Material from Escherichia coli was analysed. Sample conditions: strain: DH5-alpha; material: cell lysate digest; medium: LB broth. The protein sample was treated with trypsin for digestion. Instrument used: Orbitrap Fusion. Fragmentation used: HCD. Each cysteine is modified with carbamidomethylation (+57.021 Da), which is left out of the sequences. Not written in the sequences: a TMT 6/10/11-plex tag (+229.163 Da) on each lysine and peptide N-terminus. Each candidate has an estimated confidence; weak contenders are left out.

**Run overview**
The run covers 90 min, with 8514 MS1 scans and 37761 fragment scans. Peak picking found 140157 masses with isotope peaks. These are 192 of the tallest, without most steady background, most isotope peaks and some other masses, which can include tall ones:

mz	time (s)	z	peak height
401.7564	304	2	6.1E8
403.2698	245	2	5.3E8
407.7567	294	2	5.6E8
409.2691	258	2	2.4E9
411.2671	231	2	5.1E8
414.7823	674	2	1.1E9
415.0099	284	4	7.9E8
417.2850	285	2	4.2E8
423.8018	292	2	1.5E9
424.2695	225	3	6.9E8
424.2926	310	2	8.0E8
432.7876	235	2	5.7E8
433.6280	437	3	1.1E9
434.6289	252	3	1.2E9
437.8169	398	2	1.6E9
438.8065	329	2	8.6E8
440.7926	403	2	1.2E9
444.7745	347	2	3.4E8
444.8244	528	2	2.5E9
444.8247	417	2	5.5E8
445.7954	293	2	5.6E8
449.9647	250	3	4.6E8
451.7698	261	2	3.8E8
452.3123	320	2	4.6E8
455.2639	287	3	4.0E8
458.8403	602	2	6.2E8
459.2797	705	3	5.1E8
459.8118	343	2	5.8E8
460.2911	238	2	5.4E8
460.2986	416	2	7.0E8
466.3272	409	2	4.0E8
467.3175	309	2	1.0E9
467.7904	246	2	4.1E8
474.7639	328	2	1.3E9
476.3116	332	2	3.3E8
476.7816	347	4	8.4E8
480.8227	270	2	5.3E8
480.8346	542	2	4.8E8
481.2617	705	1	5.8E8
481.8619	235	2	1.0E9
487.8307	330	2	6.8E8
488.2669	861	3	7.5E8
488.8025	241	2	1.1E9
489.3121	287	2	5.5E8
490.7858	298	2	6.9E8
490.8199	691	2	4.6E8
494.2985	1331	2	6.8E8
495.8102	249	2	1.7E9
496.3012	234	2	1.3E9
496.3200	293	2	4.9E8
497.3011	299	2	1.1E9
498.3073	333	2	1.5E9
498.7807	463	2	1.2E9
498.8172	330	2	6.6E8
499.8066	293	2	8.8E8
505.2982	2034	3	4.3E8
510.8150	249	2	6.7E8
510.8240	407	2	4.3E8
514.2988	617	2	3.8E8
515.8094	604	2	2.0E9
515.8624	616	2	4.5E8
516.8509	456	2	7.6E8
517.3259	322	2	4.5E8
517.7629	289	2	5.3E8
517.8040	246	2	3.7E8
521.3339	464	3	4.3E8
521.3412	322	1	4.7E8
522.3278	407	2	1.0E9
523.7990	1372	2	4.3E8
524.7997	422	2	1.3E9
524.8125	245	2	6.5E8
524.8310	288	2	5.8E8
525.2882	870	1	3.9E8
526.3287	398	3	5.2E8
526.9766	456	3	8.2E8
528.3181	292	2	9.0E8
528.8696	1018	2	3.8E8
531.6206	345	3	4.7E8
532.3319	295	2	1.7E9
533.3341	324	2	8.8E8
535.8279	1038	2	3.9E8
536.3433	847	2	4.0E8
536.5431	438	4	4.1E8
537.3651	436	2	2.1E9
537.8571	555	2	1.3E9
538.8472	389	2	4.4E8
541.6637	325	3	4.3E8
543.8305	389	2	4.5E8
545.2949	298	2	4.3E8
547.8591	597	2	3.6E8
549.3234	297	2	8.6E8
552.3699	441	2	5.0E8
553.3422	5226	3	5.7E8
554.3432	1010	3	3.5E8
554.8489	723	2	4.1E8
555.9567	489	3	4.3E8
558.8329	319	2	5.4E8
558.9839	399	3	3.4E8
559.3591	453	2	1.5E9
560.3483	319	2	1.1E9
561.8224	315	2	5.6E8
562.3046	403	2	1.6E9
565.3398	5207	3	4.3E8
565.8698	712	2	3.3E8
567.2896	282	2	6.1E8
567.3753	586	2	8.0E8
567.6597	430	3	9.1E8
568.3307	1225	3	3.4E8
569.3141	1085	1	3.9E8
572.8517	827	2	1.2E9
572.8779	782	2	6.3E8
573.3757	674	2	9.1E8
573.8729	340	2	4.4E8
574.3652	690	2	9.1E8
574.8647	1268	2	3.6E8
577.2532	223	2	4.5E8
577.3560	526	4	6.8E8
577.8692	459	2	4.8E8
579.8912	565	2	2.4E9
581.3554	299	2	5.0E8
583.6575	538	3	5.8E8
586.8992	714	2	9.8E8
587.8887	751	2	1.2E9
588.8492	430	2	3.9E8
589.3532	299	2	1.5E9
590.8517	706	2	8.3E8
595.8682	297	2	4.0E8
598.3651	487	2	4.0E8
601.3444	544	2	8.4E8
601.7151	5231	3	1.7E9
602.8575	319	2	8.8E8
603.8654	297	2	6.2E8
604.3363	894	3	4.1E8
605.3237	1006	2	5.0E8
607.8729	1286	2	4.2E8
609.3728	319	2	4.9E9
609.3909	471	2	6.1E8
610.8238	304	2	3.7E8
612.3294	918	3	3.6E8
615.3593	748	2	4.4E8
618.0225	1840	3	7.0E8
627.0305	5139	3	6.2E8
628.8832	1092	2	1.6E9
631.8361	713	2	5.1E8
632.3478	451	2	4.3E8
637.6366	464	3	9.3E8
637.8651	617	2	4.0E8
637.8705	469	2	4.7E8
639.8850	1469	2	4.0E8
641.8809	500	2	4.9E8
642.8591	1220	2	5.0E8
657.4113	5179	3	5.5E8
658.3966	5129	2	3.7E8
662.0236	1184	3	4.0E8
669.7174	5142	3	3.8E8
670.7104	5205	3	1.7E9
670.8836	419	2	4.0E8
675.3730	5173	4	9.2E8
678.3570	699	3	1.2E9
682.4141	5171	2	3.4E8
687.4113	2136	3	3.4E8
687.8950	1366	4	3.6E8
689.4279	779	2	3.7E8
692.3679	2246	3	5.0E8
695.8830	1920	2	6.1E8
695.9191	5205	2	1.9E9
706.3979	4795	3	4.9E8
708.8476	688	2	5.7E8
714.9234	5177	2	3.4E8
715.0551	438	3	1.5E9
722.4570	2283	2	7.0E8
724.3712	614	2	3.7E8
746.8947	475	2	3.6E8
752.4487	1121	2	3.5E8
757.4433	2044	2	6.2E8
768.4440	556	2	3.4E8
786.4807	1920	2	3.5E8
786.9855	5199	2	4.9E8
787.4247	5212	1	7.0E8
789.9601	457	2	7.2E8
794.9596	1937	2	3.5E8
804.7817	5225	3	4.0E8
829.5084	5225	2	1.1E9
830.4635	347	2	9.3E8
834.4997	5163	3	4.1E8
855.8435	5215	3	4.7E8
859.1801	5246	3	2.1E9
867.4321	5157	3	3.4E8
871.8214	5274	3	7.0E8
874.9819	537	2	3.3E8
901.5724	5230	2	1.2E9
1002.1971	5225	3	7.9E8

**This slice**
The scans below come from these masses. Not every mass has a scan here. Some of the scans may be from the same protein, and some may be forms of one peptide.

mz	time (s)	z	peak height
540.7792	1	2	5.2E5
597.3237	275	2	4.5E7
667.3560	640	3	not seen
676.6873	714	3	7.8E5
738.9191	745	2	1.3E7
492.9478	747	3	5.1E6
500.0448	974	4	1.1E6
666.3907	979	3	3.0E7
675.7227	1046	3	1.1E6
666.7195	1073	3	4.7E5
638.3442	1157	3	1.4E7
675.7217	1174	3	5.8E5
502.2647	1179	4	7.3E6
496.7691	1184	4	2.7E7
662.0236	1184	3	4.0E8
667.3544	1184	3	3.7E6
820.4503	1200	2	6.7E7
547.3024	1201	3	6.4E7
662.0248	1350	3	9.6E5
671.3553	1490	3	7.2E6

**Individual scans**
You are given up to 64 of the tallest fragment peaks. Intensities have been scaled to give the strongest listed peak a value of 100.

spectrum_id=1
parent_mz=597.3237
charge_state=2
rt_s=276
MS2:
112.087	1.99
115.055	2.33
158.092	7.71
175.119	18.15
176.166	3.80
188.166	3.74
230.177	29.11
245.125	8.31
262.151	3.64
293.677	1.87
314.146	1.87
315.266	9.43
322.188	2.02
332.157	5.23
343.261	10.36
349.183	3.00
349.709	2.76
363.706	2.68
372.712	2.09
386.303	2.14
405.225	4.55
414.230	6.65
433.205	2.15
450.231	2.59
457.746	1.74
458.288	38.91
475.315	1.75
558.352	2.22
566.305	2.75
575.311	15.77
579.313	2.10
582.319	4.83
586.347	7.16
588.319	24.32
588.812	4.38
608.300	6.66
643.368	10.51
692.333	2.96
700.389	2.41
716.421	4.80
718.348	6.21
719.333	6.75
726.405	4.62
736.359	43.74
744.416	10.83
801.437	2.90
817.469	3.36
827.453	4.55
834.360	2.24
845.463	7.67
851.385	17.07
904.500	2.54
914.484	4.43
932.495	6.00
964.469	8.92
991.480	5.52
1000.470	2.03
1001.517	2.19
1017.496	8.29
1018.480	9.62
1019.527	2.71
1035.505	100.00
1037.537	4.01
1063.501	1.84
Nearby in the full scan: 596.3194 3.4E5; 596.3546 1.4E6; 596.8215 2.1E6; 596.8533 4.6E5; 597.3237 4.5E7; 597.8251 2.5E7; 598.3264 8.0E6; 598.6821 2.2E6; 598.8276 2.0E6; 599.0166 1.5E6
Candidate peptides:
1) LDQGTTSSR	firm, 99%
Protein: Glycerol kinase (glpK, P0A6F4)
Fragment assignments: 112.087 immonium R-NH3; 158.092 y1-NH3+; 175.119 y1+; 245.125 y2-NH3+; 262.151 y2+; 315.266 a1+; 332.157 y3-NH3+; 343.261 b1+; 349.183 y3+; 433.205 y4-NH3+; 450.231 y4+; 458.288 b2+; 558.352 a3+; 586.347 b3+; 588.319 prec-H2O++; 588.812 prec-NH3++; 608.300 y6+; 643.368 b4+; 716.421 a5+; 718.348 y7-H2O+; 719.333 y7-NH3+; 726.405 b5-H2O+; 736.359 y7+; 744.416 b5+; 817.469 a6+; 827.453 b6-H2O+; 834.360 y8-NH3+; 845.463 b6+; 851.385 y8+; 904.500 a7+; 914.484 b7-H2O+; 932.495 b7+; 1001.517 b8-H2O+; 1019.527 b8+

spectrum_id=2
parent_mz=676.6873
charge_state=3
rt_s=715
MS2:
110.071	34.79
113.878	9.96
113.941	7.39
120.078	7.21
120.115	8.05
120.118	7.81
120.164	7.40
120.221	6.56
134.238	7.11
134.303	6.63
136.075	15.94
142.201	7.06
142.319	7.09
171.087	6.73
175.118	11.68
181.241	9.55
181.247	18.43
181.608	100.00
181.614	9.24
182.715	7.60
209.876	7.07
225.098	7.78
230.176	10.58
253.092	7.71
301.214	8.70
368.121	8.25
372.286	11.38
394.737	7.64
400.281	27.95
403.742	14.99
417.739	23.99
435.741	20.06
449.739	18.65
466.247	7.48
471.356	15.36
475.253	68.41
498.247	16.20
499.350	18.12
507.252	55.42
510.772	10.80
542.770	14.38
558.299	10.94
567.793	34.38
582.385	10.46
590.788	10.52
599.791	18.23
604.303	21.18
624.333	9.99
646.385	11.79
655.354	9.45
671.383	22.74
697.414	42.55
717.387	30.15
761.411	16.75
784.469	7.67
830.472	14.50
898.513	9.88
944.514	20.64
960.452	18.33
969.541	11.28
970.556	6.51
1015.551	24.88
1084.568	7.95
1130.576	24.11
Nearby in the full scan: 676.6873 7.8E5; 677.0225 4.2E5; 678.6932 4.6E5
Candidate peptides:
1) AVVM(+15.99)DHDANIIS(+27.99)VSQR	tentative, 45%
2) AVVM(+15.99)DHDANIISVS(+27.99)QR	tentative, 45%
The doubt is over which residue is modified.
Protein: Glycerol kinase (glpK, P0A6F4)
Fragment assignments under the best match: 110.071 immonium H; 175.118 y1+; 368.121 int DHD; 372.286 a2+; 400.281 b2+; 449.739 b6++; 471.356 a3+; 498.247 b7-H2O++; 499.350 b3+; 507.252 b7++; 542.770 b8++; 582.385 b4-CH4SO+; 590.788 b9-H2O++; 599.791 b9++; 604.303 y5+; 646.385 b4+; 655.354 prec-CH4SO+++; 697.414 b5-CH4SO+; 717.387 y6+; 761.411 b5+; 830.472 y7+; 944.514 y8+; 1015.551 y9+; 1130.576 y10+

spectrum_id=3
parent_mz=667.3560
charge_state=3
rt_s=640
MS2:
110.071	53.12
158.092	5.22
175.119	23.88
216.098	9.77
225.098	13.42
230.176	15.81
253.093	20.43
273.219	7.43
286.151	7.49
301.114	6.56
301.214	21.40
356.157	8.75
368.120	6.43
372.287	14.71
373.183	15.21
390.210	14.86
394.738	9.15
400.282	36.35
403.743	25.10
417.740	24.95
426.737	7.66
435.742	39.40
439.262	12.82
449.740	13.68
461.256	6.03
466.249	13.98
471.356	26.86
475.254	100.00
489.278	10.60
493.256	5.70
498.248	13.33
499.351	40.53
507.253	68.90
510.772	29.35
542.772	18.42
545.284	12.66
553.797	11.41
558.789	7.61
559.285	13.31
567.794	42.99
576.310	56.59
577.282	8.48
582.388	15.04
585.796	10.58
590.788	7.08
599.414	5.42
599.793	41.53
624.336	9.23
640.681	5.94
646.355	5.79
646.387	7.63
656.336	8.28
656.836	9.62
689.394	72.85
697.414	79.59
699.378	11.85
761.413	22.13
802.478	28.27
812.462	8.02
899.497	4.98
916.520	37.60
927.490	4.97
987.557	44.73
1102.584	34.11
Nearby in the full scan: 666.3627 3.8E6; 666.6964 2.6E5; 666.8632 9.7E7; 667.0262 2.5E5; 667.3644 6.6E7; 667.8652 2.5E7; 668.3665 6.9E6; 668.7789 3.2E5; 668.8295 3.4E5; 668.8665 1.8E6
Candidate peptides:
1) AVVM(+15.99)DHDANIISVSQR	firm, 99%
Protein: Glycerol kinase (glpK, P0A6F4)
Fragment assignments: 110.071 immonium H; 158.092 y1-NH3+; 175.119 y1+; 216.098 int SQ; 225.098 int DH-CO; 253.093 int DH; 286.151 y2-NH3+; 301.114 int DAN; 368.120 int DHD; 372.287 a2+; 373.183 y3-NH3+; 390.210 y3+; 400.282 b2+; 449.740 b6++; 471.356 a3+; 489.278 y4+; 498.248 b7-H2O++; 499.351 b3+; 507.253 b7++; 542.772 b8++; 559.285 y5-NH3+; 576.310 y5+; 590.788 b9-H2O++; 599.793 b9++; 646.387 b4+; 656.336 b10++; 656.836 b10++ iso1; 689.394 y6+; 697.414 b5-CH4SO+; 761.413 b5+; 802.478 y7+; 899.497 y8-NH3+; 916.520 y8+; 987.557 y9+; 1102.584 y10+

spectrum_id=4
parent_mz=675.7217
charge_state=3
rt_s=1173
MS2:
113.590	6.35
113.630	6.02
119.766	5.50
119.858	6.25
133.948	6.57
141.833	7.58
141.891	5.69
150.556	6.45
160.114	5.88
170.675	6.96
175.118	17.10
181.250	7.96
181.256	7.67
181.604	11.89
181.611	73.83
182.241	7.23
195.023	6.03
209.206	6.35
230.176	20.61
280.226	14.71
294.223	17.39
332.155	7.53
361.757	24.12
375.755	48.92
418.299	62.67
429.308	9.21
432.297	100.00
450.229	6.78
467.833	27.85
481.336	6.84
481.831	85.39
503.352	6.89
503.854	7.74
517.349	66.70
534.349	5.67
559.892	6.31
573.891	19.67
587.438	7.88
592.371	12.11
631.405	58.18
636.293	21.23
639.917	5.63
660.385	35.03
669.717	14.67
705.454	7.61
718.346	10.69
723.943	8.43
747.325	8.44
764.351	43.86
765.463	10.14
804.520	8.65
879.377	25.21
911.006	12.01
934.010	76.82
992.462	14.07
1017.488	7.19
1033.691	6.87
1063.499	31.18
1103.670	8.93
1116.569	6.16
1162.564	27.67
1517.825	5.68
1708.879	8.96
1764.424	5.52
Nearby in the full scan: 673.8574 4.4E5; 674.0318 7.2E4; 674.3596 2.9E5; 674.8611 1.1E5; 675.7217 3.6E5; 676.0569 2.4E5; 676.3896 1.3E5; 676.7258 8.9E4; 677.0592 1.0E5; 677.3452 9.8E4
Candidate peptides:
1) KYIVALDQGT(+27.99)TSSR	tentative, 60%
2) KYIVALDQGTT(+27.99)SSR	speculative, 10%
3) KYIVALDQGTTS(+27.99)SR	speculative, 10%
4) KYIVALDQGTTSS(+27.99)R	speculative, 10%
The doubt is over which residue is modified.
Protein: Glycerol kinase (glpK, P0A6F4)
Fragment assignments under the best match: 175.118 y1+; 294.223 b1++; 332.155 y3-NH3+; 375.755 b2++; 432.297 b3++; 450.229 y4+; 481.831 b4++; 517.349 b5++; 573.891 b6++; 587.438 b1+; 631.405 b7++; 636.293 y6+; 669.717 prec-H2O+++; 723.943 b9++; 747.325 y7-NH3+; 764.351 y7+; 879.377 y8+; 992.462 y9+; 1033.691 b5+; 1063.499 y10+; 1162.564 y11+

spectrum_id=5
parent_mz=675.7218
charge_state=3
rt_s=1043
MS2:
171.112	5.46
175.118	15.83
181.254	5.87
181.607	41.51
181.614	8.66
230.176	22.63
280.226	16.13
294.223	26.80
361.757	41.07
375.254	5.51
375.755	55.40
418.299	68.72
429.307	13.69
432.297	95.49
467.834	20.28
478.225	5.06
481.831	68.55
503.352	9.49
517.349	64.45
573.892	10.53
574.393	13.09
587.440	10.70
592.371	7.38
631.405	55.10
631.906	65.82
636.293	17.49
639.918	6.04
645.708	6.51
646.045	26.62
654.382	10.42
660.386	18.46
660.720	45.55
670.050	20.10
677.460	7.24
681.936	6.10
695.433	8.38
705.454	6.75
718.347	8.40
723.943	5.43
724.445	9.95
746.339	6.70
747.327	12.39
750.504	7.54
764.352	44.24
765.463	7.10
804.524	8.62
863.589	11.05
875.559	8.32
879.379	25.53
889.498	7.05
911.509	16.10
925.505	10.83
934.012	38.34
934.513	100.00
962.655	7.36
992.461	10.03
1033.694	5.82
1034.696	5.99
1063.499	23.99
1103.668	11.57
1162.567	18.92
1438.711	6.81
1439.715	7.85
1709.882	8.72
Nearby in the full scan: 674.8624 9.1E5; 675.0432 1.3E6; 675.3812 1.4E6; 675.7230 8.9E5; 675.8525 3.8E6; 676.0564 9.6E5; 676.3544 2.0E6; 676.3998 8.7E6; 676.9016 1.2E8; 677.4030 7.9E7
Candidate peptides:
1) KYIVALDQGTTS(+27.99)SR	speculative, 30%
2) KYIVALDQGTTSS(+27.99)R	speculative, 30%
3) KYIVALDQGTT(+27.99)SSR	speculative, 20%
4) KYIVALDQGT(+27.99)TSSR	speculative, 5%
The doubt is over which residue is modified.
Protein: Glycerol kinase (glpK, P0A6F4)
Fragment assignments under the best match: 171.112 int VA; 175.118 y1+; 294.223 b1++; 375.755 b2++; 432.297 b3++; 478.225 y4+; 481.831 b4++; 517.349 b5++; 573.892 b6++; 574.393 b6++ iso1; 587.440 b1+; 631.405 b7++; 631.906 b7++ iso1; 636.293 y6+; 670.050 prec-NH3+++; 695.433 b8++; 723.943 b9++; 746.339 y7-H2O+; 747.327 y7-NH3+; 750.504 b2+; 764.352 y7+; 765.463 b10-H2O++; 863.589 b3+; 879.379 y8+; 962.655 b4+; 992.461 y9+; 1033.694 b5+; 1034.696 b5+ iso1; 1063.499 y10+; 1162.567 y11+; 1438.711 y13+; 1439.715 y13+ iso1

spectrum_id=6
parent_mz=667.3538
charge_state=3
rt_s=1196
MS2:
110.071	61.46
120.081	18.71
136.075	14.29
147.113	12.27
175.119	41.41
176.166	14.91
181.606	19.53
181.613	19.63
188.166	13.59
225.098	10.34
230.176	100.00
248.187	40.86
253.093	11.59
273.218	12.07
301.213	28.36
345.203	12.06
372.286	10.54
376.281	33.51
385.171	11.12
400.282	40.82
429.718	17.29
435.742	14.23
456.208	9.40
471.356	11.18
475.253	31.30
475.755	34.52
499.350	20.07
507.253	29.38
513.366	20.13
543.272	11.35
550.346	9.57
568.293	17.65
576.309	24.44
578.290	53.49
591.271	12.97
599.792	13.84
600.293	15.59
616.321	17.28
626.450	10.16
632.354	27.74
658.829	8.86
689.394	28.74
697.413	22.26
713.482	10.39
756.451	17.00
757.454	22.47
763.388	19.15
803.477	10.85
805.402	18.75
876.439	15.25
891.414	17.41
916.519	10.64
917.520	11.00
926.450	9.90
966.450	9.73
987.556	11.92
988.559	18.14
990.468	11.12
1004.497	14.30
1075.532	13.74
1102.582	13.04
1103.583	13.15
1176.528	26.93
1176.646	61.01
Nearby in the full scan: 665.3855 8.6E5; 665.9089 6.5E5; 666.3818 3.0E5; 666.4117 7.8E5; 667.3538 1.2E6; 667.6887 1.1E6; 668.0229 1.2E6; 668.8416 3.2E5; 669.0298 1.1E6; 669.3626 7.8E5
Same precursor as scan 3, but 9 min later. Recurring here: scan 3's b7++, b9++, y1+, y5+, y6+, y8+, y9+ and y10+.
Candidate peptides:
1) AVVM(+15.99)DHDANIISVSQR	firm, 98%
Protein: Glycerol kinase (glpK, P0A6F4)
Fragment assignments: 110.071 immonium H; 175.119 y1+; 301.213 b1+; 345.203 y6++; 372.286 a2+; 400.282 b2+; 471.356 a3+; 499.350 b3+; 507.253 b7++; 543.272 y10-NH3++; 576.309 y5+; 591.271 b9-NH3++; 599.792 b9++; 600.293 b9++ iso1; 689.394 y6+; 697.413 b5-CH4SO+; 916.519 y8+; 917.520 y8+ iso1; 987.556 y9+; 1102.582 y10+; 1103.583 y10+ iso1

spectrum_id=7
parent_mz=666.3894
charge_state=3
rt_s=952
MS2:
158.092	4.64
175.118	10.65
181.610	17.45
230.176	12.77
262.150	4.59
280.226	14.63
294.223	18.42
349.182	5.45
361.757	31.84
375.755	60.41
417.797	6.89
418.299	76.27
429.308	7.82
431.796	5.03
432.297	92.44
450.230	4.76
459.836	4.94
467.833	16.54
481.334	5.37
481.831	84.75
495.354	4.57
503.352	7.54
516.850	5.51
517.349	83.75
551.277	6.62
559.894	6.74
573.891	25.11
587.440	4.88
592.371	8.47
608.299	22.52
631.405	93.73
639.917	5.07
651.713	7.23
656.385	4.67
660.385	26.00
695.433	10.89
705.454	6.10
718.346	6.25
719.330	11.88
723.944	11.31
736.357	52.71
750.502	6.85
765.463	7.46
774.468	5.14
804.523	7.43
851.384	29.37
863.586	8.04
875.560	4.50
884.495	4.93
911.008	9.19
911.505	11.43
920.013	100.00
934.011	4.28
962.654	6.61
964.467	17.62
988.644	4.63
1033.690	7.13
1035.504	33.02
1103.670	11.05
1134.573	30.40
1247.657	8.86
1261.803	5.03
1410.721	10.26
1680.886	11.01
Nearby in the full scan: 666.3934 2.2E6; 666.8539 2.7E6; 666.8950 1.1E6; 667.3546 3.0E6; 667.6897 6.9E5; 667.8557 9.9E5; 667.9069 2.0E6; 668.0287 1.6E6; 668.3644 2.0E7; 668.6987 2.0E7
Compared with scan 1, this peptide measures about 803.51 Da heavier. The peaks in common include scan 1's y1+, y2+, y3+, y4+, y6+, y7+ and y8+. Shifted by that mass: that scan's b2+ to 1261.803 (b7+ here).
Candidate peptides:
1) KYIVALDQGTTSSR	firm, 99%
Protein: Glycerol kinase (glpK, P0A6F4)
Fragment assignments: 158.092 y1-NH3+; 175.118 y1+; 262.150 y2+; 294.223 b1++; 349.182 y3+; 375.755 b2++; 432.297 b3++; 450.230 y4+; 481.831 b4++; 517.349 b5++; 551.277 y5+; 573.891 b6++; 587.440 b1+; 608.299 y6+; 631.405 b7++; 660.385 prec-H2O+++; 695.433 b8++; 718.346 y7-H2O+; 719.330 y7-NH3+; 723.944 b9++; 736.357 y7+; 750.502 b2+; 765.463 b10-H2O++; 774.468 b10++; 851.384 y8+; 863.586 b3+; 962.654 b4+; 964.467 y9+; 1033.690 b5+; 1035.504 y10+; 1134.573 y11+; 1247.657 y12+; 1261.803 b7+; 1410.721 y13+

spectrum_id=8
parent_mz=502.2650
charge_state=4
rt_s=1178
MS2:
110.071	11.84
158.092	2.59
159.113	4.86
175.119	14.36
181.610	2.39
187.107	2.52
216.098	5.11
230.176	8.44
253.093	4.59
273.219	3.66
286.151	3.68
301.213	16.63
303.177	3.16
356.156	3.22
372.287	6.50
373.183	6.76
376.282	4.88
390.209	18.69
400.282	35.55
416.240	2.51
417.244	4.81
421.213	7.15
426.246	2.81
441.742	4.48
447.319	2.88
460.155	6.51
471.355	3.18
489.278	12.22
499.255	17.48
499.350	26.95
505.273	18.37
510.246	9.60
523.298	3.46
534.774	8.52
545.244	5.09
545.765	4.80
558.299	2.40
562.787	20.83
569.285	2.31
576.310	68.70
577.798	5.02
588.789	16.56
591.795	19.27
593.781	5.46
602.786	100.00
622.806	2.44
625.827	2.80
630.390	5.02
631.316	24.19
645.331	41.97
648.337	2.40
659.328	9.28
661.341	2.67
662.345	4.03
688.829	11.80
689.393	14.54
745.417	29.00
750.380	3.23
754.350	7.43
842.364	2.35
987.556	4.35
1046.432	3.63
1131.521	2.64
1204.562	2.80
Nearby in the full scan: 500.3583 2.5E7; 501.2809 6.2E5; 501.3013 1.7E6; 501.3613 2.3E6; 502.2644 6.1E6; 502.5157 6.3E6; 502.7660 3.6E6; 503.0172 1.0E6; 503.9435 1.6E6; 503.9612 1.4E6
Against scan 3, the neutral mass is about 5.98 Da heavier. Recurring here: scan 3's b3+, y1+, y3+, y4+, y5+, y6+ and y9+. Moved by the same mass, divided by the ion's charge: that scan's b7++ to 510.246, b8++ to 545.765, b9++ to 602.786, b10++ to 659.328.
Candidate peptides:
1) AVVMDHDANIISVSQR and a sodium ion in place of a proton (+21.982 Da), position not fixed by the fragments	good, 90%
Protein: Glycerol kinase (glpK, P0A6F4)
Fragment assignments: 110.071 immonium H; 158.092 y1-NH3+; 159.113 int SV-CO; 175.119 y1+; 187.107 int SV; 216.098 int SQ; 253.093 int DH; 286.151 y2-NH3+; 303.177 y2+; 373.183 y3-NH3+; 390.209 y3+; 421.213 y11+++; 441.742 b6++; 460.155 int HD(+21.98)AN; 489.278 y4+; 499.350 b3+; 510.246 b7++; 545.765 b8++; 558.299 y5-H2O+; 562.787 y10++; 569.285 y15+++; 576.310 y5+; 593.781 b9-H2O++; 602.786 b9++; 622.806 y11-NH3++; 630.390 b4+; 631.316 y11++; 659.328 b10++; 688.829 y12++; 689.393 y6+; 745.417 b5+; 750.380 b12-H2O++; 754.350 y13++; 987.556 y9+; 1204.562 b9+

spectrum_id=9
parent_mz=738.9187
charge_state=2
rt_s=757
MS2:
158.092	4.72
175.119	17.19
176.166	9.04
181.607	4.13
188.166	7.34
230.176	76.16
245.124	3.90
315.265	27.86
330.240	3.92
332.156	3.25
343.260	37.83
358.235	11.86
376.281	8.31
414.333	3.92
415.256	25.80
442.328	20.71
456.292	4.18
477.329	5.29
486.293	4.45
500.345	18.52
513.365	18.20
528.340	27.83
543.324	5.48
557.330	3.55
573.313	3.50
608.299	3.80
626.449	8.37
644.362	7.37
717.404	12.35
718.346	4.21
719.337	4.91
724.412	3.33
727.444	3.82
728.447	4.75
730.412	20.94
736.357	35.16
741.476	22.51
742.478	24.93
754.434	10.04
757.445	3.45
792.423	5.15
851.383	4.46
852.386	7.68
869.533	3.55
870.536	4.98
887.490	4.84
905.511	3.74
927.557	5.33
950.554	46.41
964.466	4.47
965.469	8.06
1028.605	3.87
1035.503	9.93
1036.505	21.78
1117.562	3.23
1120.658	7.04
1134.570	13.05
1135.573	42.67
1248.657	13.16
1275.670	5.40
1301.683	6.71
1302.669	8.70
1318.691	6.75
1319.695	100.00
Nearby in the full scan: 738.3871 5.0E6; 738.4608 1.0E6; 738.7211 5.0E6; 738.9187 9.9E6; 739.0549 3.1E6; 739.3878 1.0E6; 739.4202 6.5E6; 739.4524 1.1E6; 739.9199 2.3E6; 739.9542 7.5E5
Relative to scan 1, the neutral mass is about 283.19 Da heavier. The peaks in common include that scan's b1+, y1+, y6+, y7+ and y8+. Shifted by that mass: that scan's b2+ to 741.476 (b5+ here), b3+ to 869.533 (b6+ here).
Candidate peptides:
1) IVALDQGTTSSR	firm, 99%
Protein: Glycerol kinase (glpK, P0A6F4)
Fragment assignments: 158.092 y1-NH3+; 175.119 y1+; 245.124 y2-NH3+; 315.265 a1+; 332.156 y3-NH3+; 343.260 b1+; 414.333 a2+; 442.328 b2+; 513.365 b3+; 608.299 y6+; 626.449 b4+; 718.346 y7-H2O+; 719.337 y7-NH3+; 730.412 prec-NH3++; 736.357 y7+; 741.476 b5+; 851.383 y8+; 869.533 b6+; 964.466 y9+; 1035.503 y10+; 1117.562 y11-NH3+; 1134.570 y11+

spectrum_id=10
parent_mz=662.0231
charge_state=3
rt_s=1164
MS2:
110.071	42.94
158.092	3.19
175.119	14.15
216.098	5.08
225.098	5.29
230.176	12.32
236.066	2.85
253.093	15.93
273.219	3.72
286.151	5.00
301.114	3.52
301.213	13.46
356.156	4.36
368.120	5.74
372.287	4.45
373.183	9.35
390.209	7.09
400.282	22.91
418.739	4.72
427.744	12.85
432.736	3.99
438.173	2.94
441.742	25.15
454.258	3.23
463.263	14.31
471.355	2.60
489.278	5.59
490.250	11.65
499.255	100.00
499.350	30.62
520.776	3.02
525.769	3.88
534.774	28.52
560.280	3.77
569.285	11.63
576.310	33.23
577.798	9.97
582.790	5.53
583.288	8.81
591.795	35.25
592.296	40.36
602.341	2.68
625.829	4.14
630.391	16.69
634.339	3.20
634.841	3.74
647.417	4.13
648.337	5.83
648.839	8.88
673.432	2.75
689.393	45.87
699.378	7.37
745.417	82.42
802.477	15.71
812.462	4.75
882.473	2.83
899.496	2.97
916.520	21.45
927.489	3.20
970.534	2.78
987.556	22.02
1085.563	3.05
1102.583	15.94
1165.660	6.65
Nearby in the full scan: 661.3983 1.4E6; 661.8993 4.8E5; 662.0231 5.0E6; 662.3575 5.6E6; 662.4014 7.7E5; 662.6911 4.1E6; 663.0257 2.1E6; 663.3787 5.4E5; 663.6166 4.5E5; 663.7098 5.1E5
Against scan 6, the neutral mass is about 15.99 Da lighter. Recurring here: scan 6's b2+, b3+, y1+, y5+, y6+, y8+, y9+ and y10+. Shifted by that mass, divided by the ion's charge: that scan's b7++ to 499.255, b9++ to 591.795.
Candidate peptides:
1) AVVMDHDANIISVSQR	firm, 99%
Protein: Glycerol kinase (glpK, P0A6F4)
Fragment assignments: 110.071 immonium H; 158.092 y1-NH3+; 175.119 y1+; 216.098 int SQ; 225.098 int DH-CO; 253.093 int DH; 286.151 y2-NH3+; 301.114 int DAN; 368.120 int DHD; 372.287 a2+; 373.183 y3-NH3+; 390.209 y3+; 400.282 b2+; 432.736 b6-H2O++; 438.173 int HDAN; 441.742 b6++; 471.355 a3+; 489.278 y4+; 490.250 b7-H2O++; 499.255 b7++; 499.350 b3+; 525.769 b8-H2O++; 534.774 b8++; 576.310 y5+; 582.790 b9-H2O++; 583.288 b9-NH3++; 591.795 b9++; 592.296 b9++ iso1; 630.391 b4+; 648.337 b10++; 648.839 b10++ iso1; 689.393 y6+; 745.417 b5+; 802.477 y7+; 882.473 b6+; 899.496 y8-NH3+; 916.520 y8+; 970.534 y9-NH3+; 987.556 y9+; 1085.563 y10-NH3+; 1102.583 y10+

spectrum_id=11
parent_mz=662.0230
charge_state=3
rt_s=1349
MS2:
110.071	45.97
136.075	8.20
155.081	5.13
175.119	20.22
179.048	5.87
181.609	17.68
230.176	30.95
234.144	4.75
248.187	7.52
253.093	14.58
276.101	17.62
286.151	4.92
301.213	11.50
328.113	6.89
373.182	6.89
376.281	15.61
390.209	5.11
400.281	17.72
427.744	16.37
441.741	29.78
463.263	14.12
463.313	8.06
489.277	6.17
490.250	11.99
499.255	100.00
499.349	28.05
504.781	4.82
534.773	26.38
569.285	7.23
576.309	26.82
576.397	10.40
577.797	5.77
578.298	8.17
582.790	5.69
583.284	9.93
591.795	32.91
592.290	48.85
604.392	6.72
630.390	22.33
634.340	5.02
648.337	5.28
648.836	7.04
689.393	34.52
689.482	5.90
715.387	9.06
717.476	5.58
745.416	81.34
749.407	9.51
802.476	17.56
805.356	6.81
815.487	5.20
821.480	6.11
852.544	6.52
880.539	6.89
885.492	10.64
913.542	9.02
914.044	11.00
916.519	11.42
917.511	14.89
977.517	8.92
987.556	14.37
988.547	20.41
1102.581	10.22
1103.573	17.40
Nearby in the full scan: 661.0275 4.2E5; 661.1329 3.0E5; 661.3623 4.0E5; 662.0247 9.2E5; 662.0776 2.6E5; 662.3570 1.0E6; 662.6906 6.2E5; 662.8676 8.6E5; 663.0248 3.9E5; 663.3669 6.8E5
The same precursor as scan 10, but 3 min later. Recurring here: that scan's y3+, y4+, y5+, y6+, y7+, y8+, y9+ and y10+.
Candidate peptides:
1) AVVMDHDANIISVSQR	firm, 99%
Protein: Glycerol kinase (glpK, P0A6F4)
Fragment assignments: 110.071 immonium H; 175.119 y1+; 253.093 int DH; 286.151 y2-NH3+; 301.213 b1+; 373.182 y3-NH3+; 390.209 y3+; 400.281 b2+; 441.741 b6++; 489.277 y4+; 490.250 b7-H2O++; 499.255 b7++; 499.349 b3+; 534.773 b8++; 576.309 y5+; 582.790 b9-H2O++; 583.284 b9-NH3++; 591.795 b9++; 630.390 b4+; 648.337 b10++; 648.836 b10++ iso1; 689.393 y6+; 745.416 b5+; 802.476 y7+; 916.519 y8+; 987.556 y9+; 1102.581 y10+

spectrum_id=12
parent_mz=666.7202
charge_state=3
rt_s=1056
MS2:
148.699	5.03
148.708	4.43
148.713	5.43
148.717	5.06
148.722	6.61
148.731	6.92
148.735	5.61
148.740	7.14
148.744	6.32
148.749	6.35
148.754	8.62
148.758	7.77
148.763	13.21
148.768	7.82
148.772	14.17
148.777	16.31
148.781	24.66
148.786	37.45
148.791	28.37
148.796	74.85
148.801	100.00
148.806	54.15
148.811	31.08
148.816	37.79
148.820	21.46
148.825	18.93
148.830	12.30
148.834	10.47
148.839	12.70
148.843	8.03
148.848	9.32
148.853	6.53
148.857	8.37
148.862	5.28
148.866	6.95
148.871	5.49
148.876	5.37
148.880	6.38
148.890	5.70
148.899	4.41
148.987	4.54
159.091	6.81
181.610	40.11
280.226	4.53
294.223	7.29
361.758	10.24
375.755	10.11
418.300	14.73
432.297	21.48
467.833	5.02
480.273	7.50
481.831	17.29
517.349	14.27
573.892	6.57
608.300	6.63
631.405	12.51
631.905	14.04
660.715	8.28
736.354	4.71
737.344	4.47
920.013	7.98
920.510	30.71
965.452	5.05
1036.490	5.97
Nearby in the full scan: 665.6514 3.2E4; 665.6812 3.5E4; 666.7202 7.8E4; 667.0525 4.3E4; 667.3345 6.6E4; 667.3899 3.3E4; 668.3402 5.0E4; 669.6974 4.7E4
Compared with scan 7, the neutral mass is about 0.99 Da heavier. Shared peaks include that scan's b1++, b2++, b3++, b4++, b5++, b6++, b7++ and y6+. Moved by the same mass: that scan's y7+ to 737.344, y9+ to 965.452, y10+ to 1036.490.
Candidate peptides:
1) KYIVALDQ(+0.98)GTTSSR	fair, 65%
Protein: Glycerol kinase (glpK, P0A6F4), if the peptide is right
Fragment assignments: 294.223 b1++; 375.755 b2++; 432.297 b3++; 481.831 b4++; 517.349 b5++; 573.892 b6++; 608.300 y6+; 631.405 b7++; 631.905 b7++ iso1; 660.715 prec-H2O+++; 737.344 y7+; 965.452 y9+; 1036.490 y10+

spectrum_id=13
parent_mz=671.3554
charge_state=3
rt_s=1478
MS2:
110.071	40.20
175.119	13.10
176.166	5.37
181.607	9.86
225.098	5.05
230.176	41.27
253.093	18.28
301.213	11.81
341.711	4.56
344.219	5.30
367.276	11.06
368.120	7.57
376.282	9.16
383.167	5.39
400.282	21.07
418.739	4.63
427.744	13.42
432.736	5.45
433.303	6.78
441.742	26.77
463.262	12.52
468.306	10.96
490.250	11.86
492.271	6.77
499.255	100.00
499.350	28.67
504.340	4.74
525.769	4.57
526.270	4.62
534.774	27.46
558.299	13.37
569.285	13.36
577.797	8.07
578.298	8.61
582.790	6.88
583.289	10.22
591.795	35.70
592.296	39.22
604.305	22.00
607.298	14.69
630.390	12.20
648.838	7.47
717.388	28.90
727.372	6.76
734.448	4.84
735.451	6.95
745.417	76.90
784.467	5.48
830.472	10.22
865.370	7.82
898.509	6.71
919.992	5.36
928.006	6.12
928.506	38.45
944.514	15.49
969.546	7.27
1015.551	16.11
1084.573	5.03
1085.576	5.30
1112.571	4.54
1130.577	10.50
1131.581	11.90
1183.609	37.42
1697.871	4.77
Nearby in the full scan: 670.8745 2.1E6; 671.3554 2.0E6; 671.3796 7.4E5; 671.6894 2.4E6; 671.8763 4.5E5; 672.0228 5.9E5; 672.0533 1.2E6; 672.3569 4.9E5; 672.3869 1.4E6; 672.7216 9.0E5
Candidate peptides:
1) AVVMDHDANIIS(+27.99)VSQR	tentative, 45%
2) AVVMDHDANIISVS(+27.99)QR	tentative, 45%
The doubt is over which residue is modified.
Protein: Glycerol kinase (glpK, P0A6F4)
Fragment assignments under the best match: 110.071 immonium H; 175.119 y1+; 225.098 int DH-CO; 253.093 int DH; 301.213 b1+; 368.120 int DHD; 400.282 b2+; 432.736 b6-H2O++; 441.742 b6++; 490.250 b7-H2O++; 499.255 b7++; 499.350 b3+; 525.769 b8-H2O++; 526.270 b8-H2O++ iso1; 534.774 b8++; 582.790 b9-H2O++; 583.289 b9-NH3++; 591.795 b9++; 592.296 b9++ iso1; 604.305 y5+; 630.390 b4+; 717.388 y6+; 745.417 b5+; 830.472 y7+; 944.514 y8+; 1015.551 y9+; 1112.571 y10-H2O+; 1130.577 y10+; 1131.581 y10+ iso1

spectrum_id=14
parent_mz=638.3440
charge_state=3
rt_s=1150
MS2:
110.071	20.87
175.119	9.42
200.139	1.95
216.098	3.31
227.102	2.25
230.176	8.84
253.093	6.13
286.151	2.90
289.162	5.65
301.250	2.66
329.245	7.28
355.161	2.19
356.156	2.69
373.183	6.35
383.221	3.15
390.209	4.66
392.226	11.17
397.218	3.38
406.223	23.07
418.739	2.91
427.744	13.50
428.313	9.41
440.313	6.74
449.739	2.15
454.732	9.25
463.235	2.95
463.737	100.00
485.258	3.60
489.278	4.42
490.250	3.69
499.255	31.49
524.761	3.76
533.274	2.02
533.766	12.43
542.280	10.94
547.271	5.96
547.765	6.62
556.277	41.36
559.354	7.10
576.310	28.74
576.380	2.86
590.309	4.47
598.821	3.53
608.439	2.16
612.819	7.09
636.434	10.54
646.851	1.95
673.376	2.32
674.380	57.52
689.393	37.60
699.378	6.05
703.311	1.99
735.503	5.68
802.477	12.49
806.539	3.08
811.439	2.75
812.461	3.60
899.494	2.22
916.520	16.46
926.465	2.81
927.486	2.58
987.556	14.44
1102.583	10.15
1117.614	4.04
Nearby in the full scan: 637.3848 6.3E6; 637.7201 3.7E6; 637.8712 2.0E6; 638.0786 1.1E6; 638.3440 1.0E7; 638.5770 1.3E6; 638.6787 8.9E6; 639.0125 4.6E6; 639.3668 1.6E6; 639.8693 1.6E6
Against scan 11, the neutral mass is about 71.04 Da lighter. Recurring here: that scan's y3+, y4+, y5+, y6+, y7+, y8+, y9+ and y10+. Moved by the same mass, divided by the ion's charge: scan 11's b2+ to 329.245 (b1+ here), b3+ to 428.313 (b2+ here), b4+ to 559.354 (b3+ here), b5+ to 674.380 (b4+ here), b6++ to 406.223 (b5++ here).
Candidate peptides:
1) VVMDHDANIISVSQR	firm, 99%
Protein: Glycerol kinase (glpK, P0A6F4)
Fragment assignments: 110.071 immonium H; 175.119 y1+; 216.098 int SQ; 253.093 int DH; 286.151 y2-NH3+; 329.245 b1+; 373.183 y3-NH3+; 390.209 y3+; 397.218 b5-H2O++; 406.223 b5++; 428.313 b2+; 454.732 b6-H2O++; 463.737 b6++; 489.278 y4+; 490.250 b7-H2O++; 499.255 b7++; 547.271 b8-H2O++; 547.765 b8-NH3++; 556.277 b8++; 559.354 b3+; 576.310 y5+; 612.819 b9++; 674.380 b4+; 689.393 y6+; 802.477 y7+; 811.439 b5+; 899.494 y8-NH3+; 916.520 y8+; 926.465 b6+; 987.556 y9+; 1102.583 y10+

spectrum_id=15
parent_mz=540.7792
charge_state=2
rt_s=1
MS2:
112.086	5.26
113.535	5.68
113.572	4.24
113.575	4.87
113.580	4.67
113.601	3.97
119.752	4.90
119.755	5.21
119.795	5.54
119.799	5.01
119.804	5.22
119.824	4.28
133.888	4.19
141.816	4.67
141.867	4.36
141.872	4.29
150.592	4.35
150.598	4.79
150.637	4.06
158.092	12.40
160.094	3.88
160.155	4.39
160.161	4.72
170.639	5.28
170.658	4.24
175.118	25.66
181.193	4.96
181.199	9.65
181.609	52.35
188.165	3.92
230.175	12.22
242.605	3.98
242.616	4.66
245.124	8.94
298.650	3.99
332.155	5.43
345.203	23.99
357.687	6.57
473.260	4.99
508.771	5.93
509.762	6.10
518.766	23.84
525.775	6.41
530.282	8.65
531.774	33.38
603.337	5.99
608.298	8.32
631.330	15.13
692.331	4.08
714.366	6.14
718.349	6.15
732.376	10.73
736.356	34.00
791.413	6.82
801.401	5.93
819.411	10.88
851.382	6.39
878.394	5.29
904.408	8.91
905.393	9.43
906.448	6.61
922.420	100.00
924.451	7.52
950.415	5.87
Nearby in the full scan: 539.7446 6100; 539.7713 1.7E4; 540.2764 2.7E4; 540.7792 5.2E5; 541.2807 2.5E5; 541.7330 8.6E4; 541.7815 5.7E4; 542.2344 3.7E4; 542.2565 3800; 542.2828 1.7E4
Against scan 1, the neutral mass is about 113.09 Da lighter. The peaks in common include that scan's y1+, y6+ and y7+. Shifted by that mass: that scan's b2+ to 345.203 (b1+ here), b3+ to 473.260 (b2+ here), b4+ to 530.282 (b3+ here), b5+ to 631.330 (b4+ here), b6+ to 732.376 (b5+ here).
Candidate peptides:
1) DQGTTSSR	firm, 99%
Protein: Glycerol kinase (glpK, P0A6F4)
Fragment assignments: 112.086 immonium R-NH3; 158.092 y1-NH3+; 175.118 y1+; 245.124 y2-NH3+; 332.155 y3-NH3+; 345.203 b1+; 473.260 b2+; 530.282 b3+; 531.774 prec-H2O++; 603.337 a4+; 608.298 y6+; 631.330 b4+; 714.366 b5-H2O+; 718.349 y7-H2O+; 732.376 b5+; 736.356 y7+; 791.413 a6+; 801.401 b6-H2O+; 819.411 b6+; 906.448 b7+

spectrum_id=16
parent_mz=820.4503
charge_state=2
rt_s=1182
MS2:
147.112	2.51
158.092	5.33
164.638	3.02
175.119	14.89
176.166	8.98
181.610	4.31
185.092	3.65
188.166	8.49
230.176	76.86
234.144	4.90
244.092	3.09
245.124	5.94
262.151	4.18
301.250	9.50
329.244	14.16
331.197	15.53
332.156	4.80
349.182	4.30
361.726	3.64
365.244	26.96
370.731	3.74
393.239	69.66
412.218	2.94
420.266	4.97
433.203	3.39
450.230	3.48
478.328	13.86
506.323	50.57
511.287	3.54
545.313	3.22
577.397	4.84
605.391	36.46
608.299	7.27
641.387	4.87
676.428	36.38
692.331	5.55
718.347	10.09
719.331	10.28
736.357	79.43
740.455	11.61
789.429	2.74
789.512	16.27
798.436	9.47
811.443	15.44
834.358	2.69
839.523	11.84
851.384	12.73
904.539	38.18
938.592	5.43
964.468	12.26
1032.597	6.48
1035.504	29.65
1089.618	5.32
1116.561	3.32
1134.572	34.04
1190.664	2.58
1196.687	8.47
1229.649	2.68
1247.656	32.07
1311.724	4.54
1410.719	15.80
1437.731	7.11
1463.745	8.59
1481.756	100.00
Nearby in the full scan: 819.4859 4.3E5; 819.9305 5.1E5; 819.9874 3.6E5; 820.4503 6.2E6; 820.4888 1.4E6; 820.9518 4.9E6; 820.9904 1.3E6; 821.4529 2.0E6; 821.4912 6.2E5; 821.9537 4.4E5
Compared with scan 9, this peptide measures about 163.06 Da heavier. The peaks in common include scan 9's y1+, y6+, y7+, y8+, y9+, y10+ and y11+. Moved by the same mass: scan 9's b3+ to 676.428 (b4+ here), b4+ to 789.512 (b5+ here), b5+ to 904.539 (b6+ here), b6+ to 1032.597 (b7+ here).
Candidate peptides:
1) YIVALDQGTTSSR	firm, 99%
Protein: Glycerol kinase (glpK, P0A6F4)
Fragment assignments: 158.092 y1-NH3+; 175.119 y1+; 244.092 int DQ; 245.124 y2-NH3+; 262.151 y2+; 332.156 y3-NH3+; 349.182 y3+; 433.203 y4-NH3+; 450.230 y4+; 608.299 y6+; 676.428 b4+; 718.347 y7-H2O+; 719.331 y7-NH3+; 736.357 y7+; 789.512 b5+; 811.443 prec-H2O++; 834.358 y8-NH3+; 851.384 y8+; 904.539 b6+; 964.468 y9+; 1032.597 b7+; 1035.504 y10+; 1089.618 b8+; 1116.561 y11-H2O+; 1134.572 y11+; 1190.664 b9+; 1229.649 y12-H2O+; 1247.656 y12+

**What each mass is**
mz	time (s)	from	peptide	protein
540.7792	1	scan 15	DQGTTSSR	glpK
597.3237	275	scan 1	LDQGTTSSR	glpK
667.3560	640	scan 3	AVVM(+15.99)DHDANIISVSQR	glpK
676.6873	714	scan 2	AVVM(+15.99)DHDANIIS(+27.99)VSQR (site uncertain)	glpK
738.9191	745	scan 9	IVALDQGTTSSR	glpK
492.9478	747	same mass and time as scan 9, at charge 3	IVALDQGTTSSR	glpK
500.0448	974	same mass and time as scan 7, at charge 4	KYIVALDQGTTSSR	glpK
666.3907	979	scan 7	KYIVALDQGTTSSR	glpK
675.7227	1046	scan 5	KYIVALDQGTTS(+27.99)SR (site uncertain)	glpK
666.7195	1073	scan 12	KYIVALDQ(+0.98)GTTSSR (uncertain)	glpK, if the peptide is right
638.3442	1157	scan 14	VVMDHDANIISVSQR	glpK
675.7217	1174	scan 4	KYIVALDQGT(+27.99)TSSR (site uncertain)	glpK
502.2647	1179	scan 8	AVVMDHDANIISVSQR, carrying a sodium ion in place of a proton (+21.982 Da) at an undetermined site	glpK
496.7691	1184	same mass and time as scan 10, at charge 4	AVVMDHDANIISVSQR	glpK
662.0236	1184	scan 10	AVVMDHDANIISVSQR	glpK
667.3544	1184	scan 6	AVVM(+15.99)DHDANIISVSQR	glpK
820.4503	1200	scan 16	YIVALDQGTTSSR	glpK
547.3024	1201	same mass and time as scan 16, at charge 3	YIVALDQGTTSSR	glpK
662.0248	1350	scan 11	AVVMDHDANIISVSQR	glpK
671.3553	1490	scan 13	AVVMDHDANIIS(+27.99)VSQR (site uncertain)	glpK

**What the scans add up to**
- Scans 1, 2, 3, 4, 5, 6, 7, 8, 9, 10, 11, 13, 14, 15 and 16: 7 peptides of Glycerol kinase (glpK, P0A6F4). These scans cover residues 5-34 of its 502 residues. Scan 12 may belong here too.